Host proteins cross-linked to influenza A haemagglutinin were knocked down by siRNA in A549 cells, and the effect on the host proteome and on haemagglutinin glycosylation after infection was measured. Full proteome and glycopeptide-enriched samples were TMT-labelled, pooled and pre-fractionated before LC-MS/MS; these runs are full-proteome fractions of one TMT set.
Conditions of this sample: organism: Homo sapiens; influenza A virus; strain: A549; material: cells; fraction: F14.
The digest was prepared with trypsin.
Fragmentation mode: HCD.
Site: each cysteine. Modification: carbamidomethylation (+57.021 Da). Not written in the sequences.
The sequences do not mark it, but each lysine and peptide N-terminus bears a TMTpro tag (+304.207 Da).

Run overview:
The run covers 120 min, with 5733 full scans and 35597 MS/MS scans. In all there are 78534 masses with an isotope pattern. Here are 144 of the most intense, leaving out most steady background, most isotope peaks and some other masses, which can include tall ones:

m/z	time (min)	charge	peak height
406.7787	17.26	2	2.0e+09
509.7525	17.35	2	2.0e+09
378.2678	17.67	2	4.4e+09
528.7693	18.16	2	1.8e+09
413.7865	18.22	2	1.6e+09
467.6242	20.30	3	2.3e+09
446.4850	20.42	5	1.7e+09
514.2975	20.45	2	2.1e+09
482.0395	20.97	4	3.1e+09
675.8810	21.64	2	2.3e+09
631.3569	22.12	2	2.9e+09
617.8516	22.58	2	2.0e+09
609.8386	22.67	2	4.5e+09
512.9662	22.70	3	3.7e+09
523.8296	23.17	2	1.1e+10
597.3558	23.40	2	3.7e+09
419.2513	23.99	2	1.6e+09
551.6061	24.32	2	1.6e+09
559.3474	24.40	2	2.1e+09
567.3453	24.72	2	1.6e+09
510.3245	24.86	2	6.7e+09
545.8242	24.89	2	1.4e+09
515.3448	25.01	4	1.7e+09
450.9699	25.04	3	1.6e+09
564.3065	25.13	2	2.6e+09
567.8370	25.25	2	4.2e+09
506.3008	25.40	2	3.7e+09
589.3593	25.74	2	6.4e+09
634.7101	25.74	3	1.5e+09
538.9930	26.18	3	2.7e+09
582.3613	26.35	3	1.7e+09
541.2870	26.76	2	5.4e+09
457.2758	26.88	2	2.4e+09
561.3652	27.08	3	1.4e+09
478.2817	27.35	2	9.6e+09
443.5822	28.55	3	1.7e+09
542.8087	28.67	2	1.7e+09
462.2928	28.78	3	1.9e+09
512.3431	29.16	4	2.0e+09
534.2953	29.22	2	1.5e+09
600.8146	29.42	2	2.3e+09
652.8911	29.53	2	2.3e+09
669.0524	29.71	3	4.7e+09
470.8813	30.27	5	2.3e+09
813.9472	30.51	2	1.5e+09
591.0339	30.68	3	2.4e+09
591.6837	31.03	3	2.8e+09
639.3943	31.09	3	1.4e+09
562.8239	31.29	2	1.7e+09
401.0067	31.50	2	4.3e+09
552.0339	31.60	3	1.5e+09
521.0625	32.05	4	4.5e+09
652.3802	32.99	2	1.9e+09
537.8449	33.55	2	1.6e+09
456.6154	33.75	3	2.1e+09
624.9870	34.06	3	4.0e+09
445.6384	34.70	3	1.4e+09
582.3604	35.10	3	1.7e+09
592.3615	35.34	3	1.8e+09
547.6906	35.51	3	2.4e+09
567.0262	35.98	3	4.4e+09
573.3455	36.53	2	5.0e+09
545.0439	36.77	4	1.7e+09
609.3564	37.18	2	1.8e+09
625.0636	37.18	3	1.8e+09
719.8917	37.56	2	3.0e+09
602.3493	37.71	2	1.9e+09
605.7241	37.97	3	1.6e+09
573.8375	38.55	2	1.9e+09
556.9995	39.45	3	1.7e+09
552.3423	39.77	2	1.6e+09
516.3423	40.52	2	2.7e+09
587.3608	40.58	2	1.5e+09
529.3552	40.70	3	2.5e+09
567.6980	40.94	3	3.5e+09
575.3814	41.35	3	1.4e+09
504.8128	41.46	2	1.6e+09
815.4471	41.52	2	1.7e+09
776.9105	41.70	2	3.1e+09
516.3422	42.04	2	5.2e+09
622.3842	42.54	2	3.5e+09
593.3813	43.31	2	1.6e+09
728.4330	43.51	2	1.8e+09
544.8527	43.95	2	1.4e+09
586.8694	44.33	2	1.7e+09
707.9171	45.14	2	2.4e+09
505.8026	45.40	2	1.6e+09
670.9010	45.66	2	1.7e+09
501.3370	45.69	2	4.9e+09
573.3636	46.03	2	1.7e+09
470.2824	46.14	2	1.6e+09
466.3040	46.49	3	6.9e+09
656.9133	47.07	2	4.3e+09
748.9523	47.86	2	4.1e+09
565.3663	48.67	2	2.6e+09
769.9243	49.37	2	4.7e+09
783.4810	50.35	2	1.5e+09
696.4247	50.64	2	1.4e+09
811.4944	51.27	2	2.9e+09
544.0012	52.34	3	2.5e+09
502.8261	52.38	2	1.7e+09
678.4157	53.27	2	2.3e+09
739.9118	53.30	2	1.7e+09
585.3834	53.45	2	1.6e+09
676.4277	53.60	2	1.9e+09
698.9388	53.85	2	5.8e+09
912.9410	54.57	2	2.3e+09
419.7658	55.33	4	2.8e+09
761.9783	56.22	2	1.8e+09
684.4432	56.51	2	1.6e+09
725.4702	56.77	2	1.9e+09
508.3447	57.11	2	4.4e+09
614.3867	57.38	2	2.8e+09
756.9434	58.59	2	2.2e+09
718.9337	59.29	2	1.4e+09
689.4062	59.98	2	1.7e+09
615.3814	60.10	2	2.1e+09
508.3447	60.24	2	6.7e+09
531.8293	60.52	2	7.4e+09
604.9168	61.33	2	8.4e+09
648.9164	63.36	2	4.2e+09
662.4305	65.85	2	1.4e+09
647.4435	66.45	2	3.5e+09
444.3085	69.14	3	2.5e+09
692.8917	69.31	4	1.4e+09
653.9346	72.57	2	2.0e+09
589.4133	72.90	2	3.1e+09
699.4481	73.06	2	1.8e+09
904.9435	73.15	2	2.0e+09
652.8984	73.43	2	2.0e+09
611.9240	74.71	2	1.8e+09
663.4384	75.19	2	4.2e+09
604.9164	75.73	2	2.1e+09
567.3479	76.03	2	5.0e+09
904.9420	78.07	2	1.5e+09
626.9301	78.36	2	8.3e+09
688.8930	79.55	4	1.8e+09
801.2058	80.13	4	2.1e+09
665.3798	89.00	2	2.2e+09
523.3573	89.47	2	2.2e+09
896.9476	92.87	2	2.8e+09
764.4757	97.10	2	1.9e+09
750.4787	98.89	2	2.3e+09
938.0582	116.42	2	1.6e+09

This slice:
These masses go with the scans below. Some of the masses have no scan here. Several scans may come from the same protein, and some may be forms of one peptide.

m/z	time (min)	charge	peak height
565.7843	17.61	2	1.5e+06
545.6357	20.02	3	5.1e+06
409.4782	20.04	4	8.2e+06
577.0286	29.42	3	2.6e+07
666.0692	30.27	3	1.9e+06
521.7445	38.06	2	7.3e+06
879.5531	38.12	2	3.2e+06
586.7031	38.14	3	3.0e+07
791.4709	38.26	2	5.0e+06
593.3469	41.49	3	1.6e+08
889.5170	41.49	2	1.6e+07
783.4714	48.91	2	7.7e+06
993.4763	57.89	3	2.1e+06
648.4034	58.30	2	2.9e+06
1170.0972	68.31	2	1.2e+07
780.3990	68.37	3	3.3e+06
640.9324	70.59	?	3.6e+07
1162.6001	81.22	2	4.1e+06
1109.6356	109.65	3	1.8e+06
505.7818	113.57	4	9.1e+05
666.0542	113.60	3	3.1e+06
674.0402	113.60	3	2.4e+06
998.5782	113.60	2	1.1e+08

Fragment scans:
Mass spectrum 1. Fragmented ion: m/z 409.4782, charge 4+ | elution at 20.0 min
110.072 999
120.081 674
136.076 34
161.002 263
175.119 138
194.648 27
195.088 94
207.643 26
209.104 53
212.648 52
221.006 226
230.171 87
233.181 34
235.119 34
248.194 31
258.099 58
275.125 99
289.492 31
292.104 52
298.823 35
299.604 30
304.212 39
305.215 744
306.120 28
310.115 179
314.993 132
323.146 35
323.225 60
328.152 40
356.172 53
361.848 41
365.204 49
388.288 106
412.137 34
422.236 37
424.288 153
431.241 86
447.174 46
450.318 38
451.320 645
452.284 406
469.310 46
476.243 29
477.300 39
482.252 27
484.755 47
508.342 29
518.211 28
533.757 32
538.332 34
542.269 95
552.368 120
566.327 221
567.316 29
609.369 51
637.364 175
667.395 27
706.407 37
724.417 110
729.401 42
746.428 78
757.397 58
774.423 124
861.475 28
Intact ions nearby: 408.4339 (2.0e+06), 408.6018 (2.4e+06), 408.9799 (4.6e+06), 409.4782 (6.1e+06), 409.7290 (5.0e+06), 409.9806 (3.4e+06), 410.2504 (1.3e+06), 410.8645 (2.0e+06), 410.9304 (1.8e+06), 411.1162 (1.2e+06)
Identified fragments:
* 451.320 = y1 +K
* 552.368 = y2 +T
* 667.395 = y3 +D
* 724.417 = y4 +G
* 861.475 = y5 +H
* 431.241 = y5²⁺
* 452.284 = b1 +F
* 566.327 = b2 +N
* 637.364 = b3 +A
* 774.423 = b4 +H
* 484.755 = b6²⁺ +HG
* 542.269 = b7²⁺ +D
* 361.848 = b7³⁺
* 706.407 = y4-H2O
* 422.236 = y5-H2O²⁺
* 757.397 = b4-NH3
* 476.243 = b6-NH3²⁺
* 533.757 = b7-NH3²⁺
* 424.288 = a1
* 538.332 = a2
* 609.369 = a3
* 746.428 = a4
* 195.088 = internal HG
* 209.104 = internal AH
* 275.125 = internal HH
* 310.115 = internal HGD
* 323.146 = internal NAH
* 447.174 = internal HHGD
* 110.072 = imm(H)
* 120.081 = imm(F)
* 305.215 = tag ion
Possible peptides:
1) FNAHHGDTK: 99%

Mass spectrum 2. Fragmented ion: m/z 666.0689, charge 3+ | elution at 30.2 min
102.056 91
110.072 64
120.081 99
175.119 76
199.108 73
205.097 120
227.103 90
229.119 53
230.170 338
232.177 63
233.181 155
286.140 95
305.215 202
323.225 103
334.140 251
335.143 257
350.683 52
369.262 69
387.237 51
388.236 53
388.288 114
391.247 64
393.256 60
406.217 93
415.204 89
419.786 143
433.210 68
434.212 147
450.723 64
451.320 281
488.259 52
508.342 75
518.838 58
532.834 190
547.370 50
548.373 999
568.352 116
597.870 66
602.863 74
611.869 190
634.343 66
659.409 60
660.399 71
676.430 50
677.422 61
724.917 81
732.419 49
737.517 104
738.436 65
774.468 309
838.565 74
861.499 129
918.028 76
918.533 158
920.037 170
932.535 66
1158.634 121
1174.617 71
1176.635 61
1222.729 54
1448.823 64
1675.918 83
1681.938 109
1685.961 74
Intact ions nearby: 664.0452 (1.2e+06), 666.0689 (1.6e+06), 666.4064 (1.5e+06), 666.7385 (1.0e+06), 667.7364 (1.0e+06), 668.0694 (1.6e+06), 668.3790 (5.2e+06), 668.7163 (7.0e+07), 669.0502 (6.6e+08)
Identified fragments:
* 451.320 = y1 +K
* 548.373 = y2 +P
* 677.422 = y3 +E
* 774.468 = y4 +P
* 861.499 = y5 +S
* 932.535 = y6 +A
* 1158.634 = y8 +PE
* 737.517 = b1 +K
* 369.262 = b1²⁺
* 838.565 = b2 +T
* 419.786 = b2²⁺
* 532.834 = b4²⁺ +PE
* 568.352 = b5²⁺ +A
* 1222.729 = b6 +S
* 611.869 = b6²⁺
* 660.399 = b7²⁺ +P
* 1448.823 = b8 +E
* 724.917 = b8²⁺
* 659.409 = y3-H2O
* 602.863 = b6-H2O²⁺
* 199.108 = internal TP
* 227.103 = internal PE
* 102.056 = imm(E)
* 305.215 = tag ion
Possible peptides:
1) KTPEASPEPK: 99%

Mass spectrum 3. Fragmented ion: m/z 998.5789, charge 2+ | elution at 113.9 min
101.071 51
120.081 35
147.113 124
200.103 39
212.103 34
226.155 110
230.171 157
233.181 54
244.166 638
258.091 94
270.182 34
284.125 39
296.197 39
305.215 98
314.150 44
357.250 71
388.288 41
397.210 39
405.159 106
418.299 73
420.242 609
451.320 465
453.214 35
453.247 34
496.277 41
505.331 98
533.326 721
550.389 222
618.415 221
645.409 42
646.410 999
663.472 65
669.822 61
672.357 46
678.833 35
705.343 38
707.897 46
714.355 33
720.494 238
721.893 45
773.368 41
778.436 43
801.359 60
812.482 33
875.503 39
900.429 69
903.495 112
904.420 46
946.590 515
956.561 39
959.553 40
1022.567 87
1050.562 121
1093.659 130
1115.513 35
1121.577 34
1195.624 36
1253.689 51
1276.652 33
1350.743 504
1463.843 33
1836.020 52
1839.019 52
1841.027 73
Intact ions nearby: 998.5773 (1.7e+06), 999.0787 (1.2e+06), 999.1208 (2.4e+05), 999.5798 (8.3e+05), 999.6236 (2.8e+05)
Identified fragments:
* 451.320 = y1 +K
* 550.389 = y2 +V
* 663.472 = y3 +L
* 720.494 = y4 +G
* 946.590 = y6 +PE
* 1093.659 = y7 +F
* 1253.689 = y8 +C
* 1350.743 = y9 +P
* 420.242 = b1 +D
* 533.326 = b2 +L
* 646.410 = b3 +L
* 903.495 = b5 +PC
* 1050.562 = b6 +F
* 1276.652 = b8 +PE
* 505.331 = a2
* 618.415 = a3
* 875.503 = a5
* 1022.567 = a6
* 258.091 = internal PC
* 270.182 = internal GLV
* 284.125 = internal PEG
* 397.210 = internal PEGL
* 405.159 = internal PCF
* 496.277 = internal PEGLV
* 120.081 = imm(F)
* 305.215 = tag ion
Possible peptides:
1) DLLPCFPEGLVK: 99%

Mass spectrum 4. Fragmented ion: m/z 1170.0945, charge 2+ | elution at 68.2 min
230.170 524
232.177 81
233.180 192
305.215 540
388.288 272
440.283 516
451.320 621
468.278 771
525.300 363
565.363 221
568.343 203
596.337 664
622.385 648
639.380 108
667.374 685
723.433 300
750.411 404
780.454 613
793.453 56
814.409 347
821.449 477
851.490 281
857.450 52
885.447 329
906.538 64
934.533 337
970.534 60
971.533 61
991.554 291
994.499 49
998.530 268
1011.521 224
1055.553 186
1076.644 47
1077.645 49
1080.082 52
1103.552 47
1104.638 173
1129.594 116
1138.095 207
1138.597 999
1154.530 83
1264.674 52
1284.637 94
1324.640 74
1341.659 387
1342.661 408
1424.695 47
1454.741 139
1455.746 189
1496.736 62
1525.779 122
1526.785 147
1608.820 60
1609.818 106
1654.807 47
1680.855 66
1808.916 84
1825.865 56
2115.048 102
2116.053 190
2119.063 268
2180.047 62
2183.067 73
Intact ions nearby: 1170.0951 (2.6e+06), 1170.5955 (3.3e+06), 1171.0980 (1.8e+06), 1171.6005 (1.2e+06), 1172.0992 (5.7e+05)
Identified fragments:
* 451.320 = y1 +K
* 565.363 = y2 +N
* 622.385 = y3 +G
* 723.433 = y4 +T
* 780.454 = y5 +G
* 851.490 = y6 +A
* 1011.521 = y7 +C
* 1284.637 = y9 +IC
* 1341.659 = y10 +G
* 1454.741 = y11 +L
* 1525.779 = y12 +A
* 468.278 = b1 +Y
* 525.300 = b2 +G
* 596.337 = b3 +A
* 667.374 = b4 +A
* 814.409 = b5 +M(ox)
* 885.447 = b6 +A
* 998.530 = b7 +L
* 1055.553 = b8 +G
* 994.499 = y7-NH3
* 1154.530 = y8-NH3
* 1324.640 = y10-NH3
* 1608.820 = y13-CH4SO
* 1654.807 = y13-H2O
* 750.411 = b5-CH4SO
* 821.449 = b6-CH4SO
* 934.533 = b7-CH4SO
* 991.554 = b8-CH4SO
* 1104.638 = b9-CH4SO
* 1264.674 = b10-CH4SO
* 1424.695 = b11-CH4SO
* 440.283 = a1
* 568.343 = a3
* 639.380 = a4
* 857.450 = a6
* 970.534 = a7
* 1138.095 = precursor-CH4SO²⁺
* 305.215 = tag ion
* 971.533 = a7 iso1
* 1342.661 = y10 iso1
* 1455.746 = y11 iso1
* 1526.785 = y12 iso1
* 1609.818 = y13-CH4SO iso1
Possible peptides:
1) YGAAM(ox)ALGICCAGTGNK: 99%

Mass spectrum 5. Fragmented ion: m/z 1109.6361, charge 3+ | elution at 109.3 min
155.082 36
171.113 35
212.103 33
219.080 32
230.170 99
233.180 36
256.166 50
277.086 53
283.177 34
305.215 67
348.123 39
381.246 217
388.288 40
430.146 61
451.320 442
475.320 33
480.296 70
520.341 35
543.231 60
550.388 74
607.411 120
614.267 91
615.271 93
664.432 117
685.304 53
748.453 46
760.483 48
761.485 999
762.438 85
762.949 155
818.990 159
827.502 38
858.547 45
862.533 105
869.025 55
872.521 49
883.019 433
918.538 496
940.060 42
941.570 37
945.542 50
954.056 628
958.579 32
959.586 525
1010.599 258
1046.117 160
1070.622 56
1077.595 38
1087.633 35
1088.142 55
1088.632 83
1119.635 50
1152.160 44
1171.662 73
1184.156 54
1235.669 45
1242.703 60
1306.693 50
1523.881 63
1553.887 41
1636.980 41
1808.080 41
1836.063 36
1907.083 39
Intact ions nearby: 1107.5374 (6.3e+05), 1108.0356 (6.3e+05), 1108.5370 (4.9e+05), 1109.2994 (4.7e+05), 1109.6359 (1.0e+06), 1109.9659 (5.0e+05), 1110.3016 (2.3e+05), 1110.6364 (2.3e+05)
Identified fragments:
* 451.320 = y1 +K
* 550.388 = y2 +V
* 607.411 = y3 +G
* 664.432 = y4 +G
* 761.485 = y5 +P
* 381.246 = y5²⁺
* 862.533 = y6 +T
* 959.586 = y7 +P
* 480.296 = y7²⁺
* 1088.632 = y8 +E
* 1235.669 = y9 +M(ox)
* 1306.693 = y10 +A
* 475.320 = b2 +GL
* 858.547 = b5 +QVR
* 1523.881 = b12
* 1636.980 = b13 +L
* 818.990 = b13²⁺
* 883.019 = b14²⁺ +Q
* 1836.063 = b15 +A
* 918.538 = b15²⁺
* 954.056 = b16²⁺ +A
* 1010.599 = b17²⁺ +L
* 1046.117 = b18²⁺ +A
* 1119.635 = b19²⁺ +M(ox)
* 1184.156 = b20²⁺ +E
* 941.570 = y7-H2O
* 1070.622 = y8-H2O
* 1171.662 = y9-CH4SO
* 1242.703 = y10-CH4SO
* 945.542 = b16-NH3²⁺
* 1808.080 = a15
* 155.082 = internal PG
* 212.103 = internal PGG
* 219.080 = internal AM(ox)
* 256.166 = internal AAL
* 277.086 = internal M(ox)E
* 348.123 = internal AM(ox)E
* 305.215 = tag ion
Possible peptides:
1) GLQVRPAPLSAELQAALAM(ox)EPTPGGVK via the M+1 peak: 99%

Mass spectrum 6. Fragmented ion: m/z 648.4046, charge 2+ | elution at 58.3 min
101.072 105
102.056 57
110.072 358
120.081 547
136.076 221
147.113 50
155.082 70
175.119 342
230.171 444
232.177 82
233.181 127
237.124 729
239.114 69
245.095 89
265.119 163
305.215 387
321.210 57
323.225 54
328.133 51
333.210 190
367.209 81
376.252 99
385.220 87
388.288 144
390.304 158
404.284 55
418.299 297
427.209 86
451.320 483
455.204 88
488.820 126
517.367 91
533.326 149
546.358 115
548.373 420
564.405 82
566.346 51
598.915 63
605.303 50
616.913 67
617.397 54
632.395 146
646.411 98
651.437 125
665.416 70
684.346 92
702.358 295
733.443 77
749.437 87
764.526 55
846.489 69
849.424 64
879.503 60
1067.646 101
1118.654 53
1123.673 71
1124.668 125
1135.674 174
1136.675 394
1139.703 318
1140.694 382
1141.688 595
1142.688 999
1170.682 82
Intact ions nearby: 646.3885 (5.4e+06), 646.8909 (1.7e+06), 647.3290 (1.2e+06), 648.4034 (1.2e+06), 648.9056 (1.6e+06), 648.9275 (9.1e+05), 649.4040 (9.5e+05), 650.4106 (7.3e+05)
Identified fragments: no assignments
Possible peptides: unidentified

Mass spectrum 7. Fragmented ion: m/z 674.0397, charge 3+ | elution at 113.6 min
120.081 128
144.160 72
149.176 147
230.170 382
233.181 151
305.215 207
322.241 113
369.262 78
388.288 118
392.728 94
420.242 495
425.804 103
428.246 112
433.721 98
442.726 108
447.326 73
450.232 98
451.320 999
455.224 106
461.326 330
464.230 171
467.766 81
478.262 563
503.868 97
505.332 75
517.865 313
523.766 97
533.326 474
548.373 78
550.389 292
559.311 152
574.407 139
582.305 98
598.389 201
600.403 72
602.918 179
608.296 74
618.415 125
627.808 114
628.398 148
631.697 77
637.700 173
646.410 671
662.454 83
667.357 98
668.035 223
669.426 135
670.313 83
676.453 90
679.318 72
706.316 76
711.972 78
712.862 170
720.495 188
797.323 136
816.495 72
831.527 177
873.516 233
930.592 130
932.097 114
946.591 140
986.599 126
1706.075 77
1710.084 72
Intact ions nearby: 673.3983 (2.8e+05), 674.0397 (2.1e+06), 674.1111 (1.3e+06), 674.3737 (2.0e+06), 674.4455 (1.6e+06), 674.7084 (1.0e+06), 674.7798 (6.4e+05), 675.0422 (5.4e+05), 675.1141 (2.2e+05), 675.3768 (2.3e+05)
Relative to scan 3, the neutral mass is about 23.95 Da heavier. Shared peaks include that scan's b1, b2, b3, y1, y2 and y4.
Identified fragments:
* 451.320 = y1 +K
* 550.389 = y2 +V
* 720.495 = y4 +GL
* 559.311 = y7²⁺ +FPE(al)
* 420.242 = b1 +D
* 533.326 = b2 +L
* 646.410 = b3 +L
* 428.246 = y5-H2O²⁺
* 628.398 = b3-H2O
* 505.332 = a2
* 618.415 = a3
* 668.035 = precursor-H2O³⁺
* 120.081 = imm(F)
* 305.215 = tag ion
Possible peptides:
1) DLLPCFPEGLVK, carrying an aluminium ion in place of three protons (+23.958 Da) at an undetermined site: 90%

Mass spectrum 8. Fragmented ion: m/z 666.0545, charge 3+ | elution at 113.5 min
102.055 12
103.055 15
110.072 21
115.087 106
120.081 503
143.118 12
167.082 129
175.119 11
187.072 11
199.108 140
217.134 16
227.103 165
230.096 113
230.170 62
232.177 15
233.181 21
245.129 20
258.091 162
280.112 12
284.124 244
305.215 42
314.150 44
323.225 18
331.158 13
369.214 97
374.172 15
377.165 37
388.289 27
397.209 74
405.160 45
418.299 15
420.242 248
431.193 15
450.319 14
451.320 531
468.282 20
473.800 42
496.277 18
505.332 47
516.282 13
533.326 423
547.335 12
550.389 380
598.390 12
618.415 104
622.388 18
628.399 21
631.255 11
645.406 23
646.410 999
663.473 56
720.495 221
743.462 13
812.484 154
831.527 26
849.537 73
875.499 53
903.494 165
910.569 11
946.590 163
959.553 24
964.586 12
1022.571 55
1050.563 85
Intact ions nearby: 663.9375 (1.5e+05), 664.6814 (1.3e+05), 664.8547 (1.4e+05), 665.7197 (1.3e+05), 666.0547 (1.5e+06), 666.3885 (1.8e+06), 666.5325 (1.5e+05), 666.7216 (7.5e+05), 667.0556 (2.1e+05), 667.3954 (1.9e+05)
The same neutral mass as scan 3, in a different charge state and at about the same time. The peaks in common include that scan's b3, b5, b6, y1, y2, y3, y4 and y6.
Identified fragments:
* 451.320 = y1 +K
* 550.389 = y2 +V
* 663.473 = y3 +L
* 720.495 = y4 +G
* 849.537 = y5 +E
* 946.590 = y6 +P
* 473.800 = y6²⁺
* 547.335 = y7²⁺ +F
* 420.242 = b1 +D
* 533.326 = b2 +L
* 646.410 = b3 +L
* 743.462 = b4 +P
* 903.494 = b5 +C
* 1050.563 = b6 +F
* 831.527 = y5-H2O
* 628.399 = b3-H2O
* 505.332 = a2
* 618.415 = a3
* 875.499 = a5
* 1022.571 = a6
* 187.072 = internal EG
* 199.108 = internal PE-CO
* 217.134 = internal FP-CO
* 227.103 = internal PE
* 230.096 = internal PC-CO
* 245.129 = internal FP
* 258.091 = internal PC
* 284.124 = internal PEG
* 374.172 = internal FPE
* 397.209 = internal PEGL
* 405.160 = internal PCF
* 431.193 = internal FPEG
* 496.277 = internal PEGLV
* 631.255 = internal PCFPE
* 102.055 = imm(E)
* 120.081 = imm(F)
* 305.215 = tag ion
Possible peptides:
1) DLLPCFPEGLVK: 99%

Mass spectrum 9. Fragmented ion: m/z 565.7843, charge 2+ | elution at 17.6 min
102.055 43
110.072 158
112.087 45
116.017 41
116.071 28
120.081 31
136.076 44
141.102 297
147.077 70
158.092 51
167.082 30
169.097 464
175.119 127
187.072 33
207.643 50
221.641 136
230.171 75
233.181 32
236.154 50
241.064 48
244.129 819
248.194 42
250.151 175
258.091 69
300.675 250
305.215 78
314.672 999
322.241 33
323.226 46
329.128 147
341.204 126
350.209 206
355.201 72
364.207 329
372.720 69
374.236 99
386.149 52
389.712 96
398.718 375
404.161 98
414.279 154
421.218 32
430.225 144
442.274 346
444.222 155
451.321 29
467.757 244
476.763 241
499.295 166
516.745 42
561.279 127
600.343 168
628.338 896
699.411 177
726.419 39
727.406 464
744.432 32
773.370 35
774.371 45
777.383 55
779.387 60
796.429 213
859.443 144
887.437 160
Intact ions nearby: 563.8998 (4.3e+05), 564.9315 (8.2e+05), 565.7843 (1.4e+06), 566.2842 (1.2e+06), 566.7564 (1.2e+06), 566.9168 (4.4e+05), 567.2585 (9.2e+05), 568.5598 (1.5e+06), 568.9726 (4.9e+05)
Identified fragments: no assignments
Possible peptides: not identified

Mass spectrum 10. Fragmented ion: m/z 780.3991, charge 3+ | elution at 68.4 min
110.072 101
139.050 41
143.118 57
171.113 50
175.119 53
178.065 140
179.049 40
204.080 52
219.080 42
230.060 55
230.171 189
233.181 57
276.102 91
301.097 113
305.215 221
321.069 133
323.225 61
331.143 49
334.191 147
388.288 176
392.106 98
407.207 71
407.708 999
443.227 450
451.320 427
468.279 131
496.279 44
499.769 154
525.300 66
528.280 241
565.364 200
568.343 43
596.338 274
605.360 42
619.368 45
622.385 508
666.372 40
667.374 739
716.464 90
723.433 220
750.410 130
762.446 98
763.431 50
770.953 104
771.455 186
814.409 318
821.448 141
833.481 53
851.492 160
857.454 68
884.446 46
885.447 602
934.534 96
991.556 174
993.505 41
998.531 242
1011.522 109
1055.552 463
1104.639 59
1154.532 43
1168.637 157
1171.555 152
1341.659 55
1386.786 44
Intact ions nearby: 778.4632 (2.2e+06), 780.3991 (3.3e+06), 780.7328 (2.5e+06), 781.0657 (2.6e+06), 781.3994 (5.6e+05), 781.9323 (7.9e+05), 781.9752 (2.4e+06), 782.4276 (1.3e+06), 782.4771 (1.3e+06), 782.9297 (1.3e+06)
Same neutral mass as scan 4, in a different charge state and at about the same time. The peaks in common include scan 4's b8, y1, y2, y3, y4, y6, y7 and y10.
Identified fragments:
* 451.320 = y1 +K
* 565.364 = y2 +N
* 622.385 = y3 +G
* 723.433 = y4 +T
* 851.492 = y6 +AG
* 1011.522 = y7 +C
* 1171.555 = y8 +C
* 1341.659 = y10 +GI
* 468.279 = b1 +Y
* 525.300 = b2 +G
* 596.338 = b3 +A
* 667.374 = b4 +A
* 814.409 = b5 +M(ox)
* 885.447 = b6 +A
* 998.531 = b7 +L
* 1055.552 = b8 +G
* 1168.637 = b9 +I
* 605.360 = y3-NH3
* 762.446 = y5-H2O
* 763.431 = y5-NH3
* 833.481 = y6-H2O
* 993.505 = y7-H2O
* 1154.532 = y8-NH3
* 750.410 = b5-CH4SO
* 821.448 = b6-CH4SO
* 934.534 = b7-CH4SO
* 991.556 = b8-CH4SO
* 1104.639 = b9-CH4SO
* 568.343 = a3
* 857.454 = a6
* 143.118 = internal LG-CO
* 171.113 = internal LG
* 219.080 = internal AM(ox)
* 321.069 = internal CC
* 331.143 = internal GIC
* 392.106 = internal CCA
* 305.215 = tag ion
Possible peptides:
1) YGAAM(ox)ALGICCAGTGNK: 99%

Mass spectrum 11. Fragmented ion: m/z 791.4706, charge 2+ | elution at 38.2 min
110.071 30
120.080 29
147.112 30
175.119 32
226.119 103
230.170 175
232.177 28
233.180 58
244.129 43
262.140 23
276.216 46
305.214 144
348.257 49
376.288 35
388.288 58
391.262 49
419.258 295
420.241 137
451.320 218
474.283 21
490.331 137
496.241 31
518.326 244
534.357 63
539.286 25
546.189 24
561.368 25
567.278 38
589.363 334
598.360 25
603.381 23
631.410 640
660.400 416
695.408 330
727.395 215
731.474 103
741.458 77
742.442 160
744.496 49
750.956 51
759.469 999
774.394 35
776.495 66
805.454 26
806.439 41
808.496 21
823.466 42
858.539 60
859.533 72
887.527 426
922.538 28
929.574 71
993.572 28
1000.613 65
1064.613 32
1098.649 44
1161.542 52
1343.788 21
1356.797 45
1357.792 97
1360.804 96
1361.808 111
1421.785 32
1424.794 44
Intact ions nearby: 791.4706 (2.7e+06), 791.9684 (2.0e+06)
Identified fragments:
* 451.320 = y1 +K
* 598.360 = y2 +M(ox)
* 695.408 = y3 +P
* 823.466 = y4 +Q
* 922.538 = y5 +V
* 993.572 = y6 +A
* 1064.613 = y7 +A
* 419.258 = b1 +N
* 518.326 = b2 +V
* 589.363 = b3 +A
* 660.400 = b4 +A
* 759.469 = b5 +V
* 887.527 = b6 +Q
* 534.357 = y2-CH4SO
* 631.410 = y3-CH4SO
* 805.454 = y4-H2O
* 806.439 = y4-NH3
* 858.539 = y5-CH4SO
* 929.574 = y6-CH4SO
* 1000.613 = y7-CH4SO
* 741.458 = b5-H2O
* 742.442 = b5-NH3
* 391.262 = a1
* 490.331 = a2
* 561.368 = a3
* 731.474 = a5
* 859.533 = a6
* 226.119 = internal QP
* 305.214 = tag ion
Possible peptides:
1) NVAAVQPM(ox)K: 99%

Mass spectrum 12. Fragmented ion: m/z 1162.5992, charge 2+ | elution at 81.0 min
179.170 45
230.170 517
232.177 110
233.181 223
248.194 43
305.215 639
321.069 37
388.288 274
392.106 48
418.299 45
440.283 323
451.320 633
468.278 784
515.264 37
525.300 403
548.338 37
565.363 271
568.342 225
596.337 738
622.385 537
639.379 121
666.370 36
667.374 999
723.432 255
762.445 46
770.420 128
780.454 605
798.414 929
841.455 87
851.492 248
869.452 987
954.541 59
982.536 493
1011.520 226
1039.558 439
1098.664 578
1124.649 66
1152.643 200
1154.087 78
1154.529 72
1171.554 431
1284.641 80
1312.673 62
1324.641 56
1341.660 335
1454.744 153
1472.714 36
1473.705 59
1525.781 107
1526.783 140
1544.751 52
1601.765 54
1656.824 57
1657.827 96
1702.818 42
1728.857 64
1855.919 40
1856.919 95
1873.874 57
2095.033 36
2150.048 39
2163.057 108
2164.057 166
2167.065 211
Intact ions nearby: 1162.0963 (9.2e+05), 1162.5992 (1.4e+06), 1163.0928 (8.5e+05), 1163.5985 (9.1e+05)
Identified fragments:
* 451.320 = y1 +K
* 565.363 = y2 +N
* 622.385 = y3 +G
* 723.432 = y4 +T
* 780.454 = y5 +G
* 851.492 = y6 +A
* 1011.520 = y7 +C
* 1171.554 = y8 +C
* 1284.641 = y9 +I
* 1341.660 = y10 +G
* 1454.744 = y11 +L
* 1525.781 = y12 +A
* 1656.824 = y13 +M
* 1855.919 = y16 +GAA
* 468.278 = b1 +Y
* 525.300 = b2 +G
* 596.337 = b3 +A
* 667.374 = b4 +A
* 798.414 = b5 +M
* 869.452 = b6 +A
* 982.536 = b7 +L
* 1039.558 = b8 +G
* 1152.643 = b9 +I
* 1312.673 = b10 +C
* 1472.714 = b11 +C
* 548.338 = y2-NH3
* 762.445 = y5-H2O
* 1154.529 = y8-NH3
* 1324.641 = y10-NH3
* 440.283 = a1
* 568.342 = a3
* 639.379 = a4
* 770.420 = a5
* 841.455 = a6
* 954.541 = a7
* 1124.649 = a9
* 321.069 = internal CC
* 392.106 = internal CCA
* 305.215 = tag ion
* 1473.705 = b11 iso1
* 1526.783 = y12 iso1
* 1657.827 = y13 iso1
* 1856.919 = y16 iso1
Possible peptides:
1) YGAAMALGICCAGTGNK via the M+1 peak: 99%

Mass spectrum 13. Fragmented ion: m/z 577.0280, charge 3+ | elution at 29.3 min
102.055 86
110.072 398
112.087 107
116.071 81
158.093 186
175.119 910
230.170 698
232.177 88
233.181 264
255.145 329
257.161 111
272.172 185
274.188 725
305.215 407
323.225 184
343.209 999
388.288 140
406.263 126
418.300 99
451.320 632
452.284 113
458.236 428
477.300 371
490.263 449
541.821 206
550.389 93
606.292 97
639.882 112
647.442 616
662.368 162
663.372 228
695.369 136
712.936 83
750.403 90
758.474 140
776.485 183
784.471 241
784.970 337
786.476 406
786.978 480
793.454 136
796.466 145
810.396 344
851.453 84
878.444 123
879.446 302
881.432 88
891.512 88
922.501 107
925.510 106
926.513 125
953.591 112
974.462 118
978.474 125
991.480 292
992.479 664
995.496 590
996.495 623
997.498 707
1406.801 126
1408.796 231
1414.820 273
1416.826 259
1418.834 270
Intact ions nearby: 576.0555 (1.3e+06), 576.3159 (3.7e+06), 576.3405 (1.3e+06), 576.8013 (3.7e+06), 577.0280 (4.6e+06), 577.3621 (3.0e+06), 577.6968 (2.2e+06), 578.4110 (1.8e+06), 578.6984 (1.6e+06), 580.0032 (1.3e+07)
Identified fragments:
* 451.320 = y1 +K
* 550.389 = y2 +V
* 647.442 = y3 +P
* 776.485 = y4 +E
* 891.512 = y5 +D
* 406.263 = b1 +T
* 953.591 = b3 +KD
* 477.300 = b3²⁺
* 541.821 = b4²⁺ +E
* 639.882 = b6²⁺ +PV
* 758.474 = y4-H2O
* 102.055 = imm(E)
* 305.215 = tag ion
Possible peptides:
1) TKDEPVK: 99%

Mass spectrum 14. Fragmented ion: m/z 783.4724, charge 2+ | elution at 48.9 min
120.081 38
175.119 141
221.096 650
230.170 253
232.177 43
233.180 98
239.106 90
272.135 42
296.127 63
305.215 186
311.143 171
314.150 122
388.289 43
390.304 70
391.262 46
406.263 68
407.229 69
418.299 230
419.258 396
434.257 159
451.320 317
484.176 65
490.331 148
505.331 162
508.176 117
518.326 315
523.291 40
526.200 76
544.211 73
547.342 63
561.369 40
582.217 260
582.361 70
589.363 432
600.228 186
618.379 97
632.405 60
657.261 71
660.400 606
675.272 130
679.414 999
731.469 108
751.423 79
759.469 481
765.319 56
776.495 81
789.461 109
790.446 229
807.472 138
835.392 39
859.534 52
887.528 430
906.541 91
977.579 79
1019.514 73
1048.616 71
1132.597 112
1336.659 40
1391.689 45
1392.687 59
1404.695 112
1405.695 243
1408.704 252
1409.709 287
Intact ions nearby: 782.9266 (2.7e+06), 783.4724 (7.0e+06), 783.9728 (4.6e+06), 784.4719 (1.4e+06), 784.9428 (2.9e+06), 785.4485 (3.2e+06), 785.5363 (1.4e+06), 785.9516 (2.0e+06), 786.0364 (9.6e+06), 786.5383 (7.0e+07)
Relative to scan 11, this peptide measures about 16.00 Da lighter. Recurring here: that scan's b1, b2, b3, b4, b5, b6 and y1. Moved by the same mass: scan 11's y2 to 582.361, y3 to 679.414, y4 to 807.472, y5 to 906.541, y6 to 977.579.
Identified fragments:
* 451.320 = y1 +K
* 582.361 = y2 +M
* 679.414 = y3 +P
* 807.472 = y4 +Q
* 906.541 = y5 +V
* 977.579 = y6 +A
* 1048.616 = y7 +A
* 419.258 = b1 +N
* 518.326 = b2 +V
* 589.363 = b3 +A
* 660.400 = b4 +A
* 759.469 = b5 +V
* 887.528 = b6 +Q
* 789.461 = y4-H2O
* 790.446 = y4-NH3
* 391.262 = a1
* 490.331 = a2
* 561.369 = a3
* 632.405 = a4
* 859.534 = a6
* 305.215 = tag ion
Possible peptides:
1) NVAAVQPMK: 99%

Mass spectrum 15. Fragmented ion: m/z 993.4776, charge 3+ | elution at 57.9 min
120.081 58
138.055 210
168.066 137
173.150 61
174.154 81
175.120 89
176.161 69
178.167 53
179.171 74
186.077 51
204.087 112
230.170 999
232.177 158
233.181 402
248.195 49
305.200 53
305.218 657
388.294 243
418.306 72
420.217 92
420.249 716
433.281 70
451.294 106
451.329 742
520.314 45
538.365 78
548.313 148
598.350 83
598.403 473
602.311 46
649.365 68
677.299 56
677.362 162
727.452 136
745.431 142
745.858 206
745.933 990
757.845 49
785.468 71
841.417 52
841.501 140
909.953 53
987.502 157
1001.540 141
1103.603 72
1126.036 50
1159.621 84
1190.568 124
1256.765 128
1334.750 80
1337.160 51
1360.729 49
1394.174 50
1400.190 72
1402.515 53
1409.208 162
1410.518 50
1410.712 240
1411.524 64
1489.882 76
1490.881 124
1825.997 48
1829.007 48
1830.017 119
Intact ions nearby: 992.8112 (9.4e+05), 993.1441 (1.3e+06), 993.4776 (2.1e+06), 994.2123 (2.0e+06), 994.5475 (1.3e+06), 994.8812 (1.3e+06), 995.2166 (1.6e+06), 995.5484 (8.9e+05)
Identified fragments: no assignments
Possible peptides: unknown

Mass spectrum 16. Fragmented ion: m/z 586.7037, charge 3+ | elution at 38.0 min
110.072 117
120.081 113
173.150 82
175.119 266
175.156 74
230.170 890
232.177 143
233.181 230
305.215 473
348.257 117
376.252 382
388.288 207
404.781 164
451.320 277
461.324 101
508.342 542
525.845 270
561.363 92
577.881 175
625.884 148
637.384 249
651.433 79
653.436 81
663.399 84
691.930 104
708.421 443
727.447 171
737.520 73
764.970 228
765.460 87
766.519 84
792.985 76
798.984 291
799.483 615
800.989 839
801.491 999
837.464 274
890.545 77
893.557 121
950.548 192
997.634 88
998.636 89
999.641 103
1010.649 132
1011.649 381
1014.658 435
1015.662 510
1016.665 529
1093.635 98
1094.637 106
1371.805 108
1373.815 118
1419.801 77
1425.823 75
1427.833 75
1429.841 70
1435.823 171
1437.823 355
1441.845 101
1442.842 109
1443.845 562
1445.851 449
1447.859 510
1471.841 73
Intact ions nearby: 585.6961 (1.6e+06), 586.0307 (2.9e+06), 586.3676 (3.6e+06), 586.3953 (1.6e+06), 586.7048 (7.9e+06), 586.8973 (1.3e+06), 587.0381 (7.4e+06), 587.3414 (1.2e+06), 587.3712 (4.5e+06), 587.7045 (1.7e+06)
Identified fragments:
* 451.320 = y1 +K
* 508.342 = y2 +G
* 637.384 = y3 +E
* 708.421 = y4 +A
* 837.464 = y5 +E
* 950.548 = y6 +L
* 691.930 = y7²⁺ +K
* 376.252 = b1 +A
* 404.781 = b2²⁺ +K
* 461.324 = b3²⁺ +L
* 525.845 = b4²⁺ +E
* 561.363 = b5²⁺ +A
* 625.884 = b6²⁺ +E
* 348.257 = a1
* 305.215 = tag ion
Possible peptides:
1) AKLEAEGK: 99%

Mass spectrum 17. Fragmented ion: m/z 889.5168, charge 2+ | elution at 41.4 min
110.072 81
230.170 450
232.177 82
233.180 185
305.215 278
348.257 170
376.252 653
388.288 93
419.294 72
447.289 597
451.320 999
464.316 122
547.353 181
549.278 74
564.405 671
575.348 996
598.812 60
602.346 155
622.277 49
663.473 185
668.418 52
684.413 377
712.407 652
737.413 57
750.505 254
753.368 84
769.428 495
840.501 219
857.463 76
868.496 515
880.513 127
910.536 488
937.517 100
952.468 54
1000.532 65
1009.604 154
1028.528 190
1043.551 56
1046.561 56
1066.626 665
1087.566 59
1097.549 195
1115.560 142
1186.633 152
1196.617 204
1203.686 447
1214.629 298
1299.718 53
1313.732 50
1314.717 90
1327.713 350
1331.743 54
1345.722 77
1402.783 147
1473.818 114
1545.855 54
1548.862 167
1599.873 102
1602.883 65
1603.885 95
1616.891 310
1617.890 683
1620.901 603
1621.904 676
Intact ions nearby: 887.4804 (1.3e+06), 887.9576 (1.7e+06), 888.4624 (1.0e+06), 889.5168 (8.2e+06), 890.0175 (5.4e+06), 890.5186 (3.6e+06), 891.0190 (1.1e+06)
Identified fragments:
* 451.320 = y1 +K
* 564.405 = y2 +L
* 663.473 = y3 +V
* 750.505 = y4 +S
* 910.536 = y5 +C
* 1009.604 = y6 +V
* 1066.626 = y7 +G
* 1203.686 = y8 +H
* 602.346 = y8²⁺
* 1331.743 = y9 +Q
* 1402.783 = y10 +A
* 376.252 = b1 +A
* 447.289 = b2 +A
* 575.348 = b3 +Q
* 712.407 = b4 +H
* 769.428 = b5 +G
* 868.496 = b6 +V
* 1028.528 = b7 +C
* 1115.560 = b8 +S
* 1214.629 = b9 +V
* 1327.713 = b10 +L
* 1313.732 = y9-H2O
* 1314.717 = y9-NH3
* 1097.549 = b8-H2O
* 549.278 = b8-H2O²⁺
* 1196.617 = b9-H2O
* 598.812 = b9-H2O²⁺
* 348.257 = a1
* 419.294 = a2
* 547.353 = a3
* 684.413 = a4
* 840.501 = a6
* 1000.532 = a7
* 1087.566 = a8
* 1186.633 = a9
* 1299.718 = a10
* 880.513 = precursor-H2O²⁺
* 110.072 = imm(H)
* 305.215 = tag ion
Possible peptides:
1) AAQHGVCSVLK: 99%

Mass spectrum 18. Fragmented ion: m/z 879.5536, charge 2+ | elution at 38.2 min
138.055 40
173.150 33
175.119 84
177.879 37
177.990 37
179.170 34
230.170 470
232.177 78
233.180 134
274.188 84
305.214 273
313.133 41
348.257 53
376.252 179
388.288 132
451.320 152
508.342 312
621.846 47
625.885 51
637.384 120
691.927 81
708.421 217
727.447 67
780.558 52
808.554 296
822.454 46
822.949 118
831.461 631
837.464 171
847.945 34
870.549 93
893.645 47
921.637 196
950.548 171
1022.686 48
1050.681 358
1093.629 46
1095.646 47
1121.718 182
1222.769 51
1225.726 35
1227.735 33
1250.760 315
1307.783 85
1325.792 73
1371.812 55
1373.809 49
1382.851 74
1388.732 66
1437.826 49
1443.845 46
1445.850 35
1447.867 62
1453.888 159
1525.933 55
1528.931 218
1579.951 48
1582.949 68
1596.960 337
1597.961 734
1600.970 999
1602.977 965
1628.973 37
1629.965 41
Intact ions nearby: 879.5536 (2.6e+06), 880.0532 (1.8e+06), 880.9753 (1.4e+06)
The same neutral mass as scan 16, in a different charge state and at about the same time. The peaks in common include that scan's b6²⁺, y1, y2, y3, y4, y5, y6 and y7²⁺.
Identified fragments:
* 451.320 = y1 +K
* 508.342 = y2 +G
* 637.384 = y3 +E
* 708.421 = y4 +A
* 837.464 = y5 +E
* 950.548 = y6 +L
* 1382.851 = y7 +K
* 691.927 = y7²⁺
* 376.252 = b1 +A
* 808.554 = b2 +K
* 921.637 = b3 +L
* 1050.681 = b4 +E
* 1121.718 = b5 +A
* 1250.760 = b6 +E
* 625.885 = b6²⁺
* 1307.783 = b7 +G
* 348.257 = a1
* 780.558 = a2
* 893.645 = a3
* 1022.686 = a4
* 1222.769 = a6
* 870.549 = precursor-H2O²⁺
* 305.214 = tag ion
Possible peptides:
1) AKLEAEGK: 99%

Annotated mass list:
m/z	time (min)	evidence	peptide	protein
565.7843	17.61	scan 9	not assigned	-
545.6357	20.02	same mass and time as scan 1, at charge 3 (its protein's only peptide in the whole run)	FNAHHGDTK	MVD (rests on one peptide)
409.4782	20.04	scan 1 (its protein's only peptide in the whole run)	FNAHHGDTK	MVD (rests on one peptide)
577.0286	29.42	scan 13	TKDEPVK	NEMF
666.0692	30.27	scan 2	KTPEASPEPK	PSMD1
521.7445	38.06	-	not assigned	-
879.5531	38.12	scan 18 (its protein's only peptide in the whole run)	AKLEAEGK	NFYA (rests on one peptide)
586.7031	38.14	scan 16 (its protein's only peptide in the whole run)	AKLEAEGK	NFYA (rests on one peptide)
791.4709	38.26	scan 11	NVAAVQPM(ox)K	NEMF
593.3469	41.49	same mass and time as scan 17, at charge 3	AAQHGVCSVLK	RRP12
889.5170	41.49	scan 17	AAQHGVCSVLK	RRP12
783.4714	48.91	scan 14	NVAAVQPMK	NEMF
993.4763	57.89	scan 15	not assigned	-
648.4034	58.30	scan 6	not assigned	-
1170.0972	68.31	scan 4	YGAAM(ox)ALGICCAGTGNK	PSMD1
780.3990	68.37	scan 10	YGAAM(ox)ALGICCAGTGNK	PSMD1
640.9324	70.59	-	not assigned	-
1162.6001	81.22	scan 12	YGAAMALGICCAGTGNK via the M+1 peak	PSMD1
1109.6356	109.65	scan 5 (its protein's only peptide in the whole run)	GLQVRPAPLSAELQAALAM(ox)EPTPGGVK via the M+1 peak	MVD (rests on one peptide)
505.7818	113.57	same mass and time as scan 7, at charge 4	DLLPCFPEGLVK, carrying an aluminium ion in place of three protons (+23.958 Da) at an undetermined site	RRP12
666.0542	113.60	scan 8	DLLPCFPEGLVK	RRP12
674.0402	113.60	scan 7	DLLPCFPEGLVK + an aluminium ion in place of three protons (+23.958 Da) (site open)	RRP12
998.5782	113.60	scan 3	DLLPCFPEGLVK	RRP12

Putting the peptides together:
- Scans 1 and 5: 2 peptides of Diphosphomevalonate decarboxylase (MVD, P53602). These scans cover residues 291-299 and 342-368 of its 400 residues.
- Scans 2, 4, 10 and 12: 2 peptides of 26S proteasome non-ATPase regulatory subunit 1 (PSMD1, Q99460). These scans cover residues 310-319 and 650-666 of its 953 residues.
- Scans 3, 7, 8 and 17: 2 peptides of RRP12-like protein (RRP12, Q5JTH9). These scans cover residues 255-265 and 313-324 of its 1297 residues.
- Scans 11, 13 and 14: 2 peptides of Ribosome quality control complex subunit NEMF (NEMF, O60524). These scans cover residues 861-869 and 917-923 of its 1076 residues.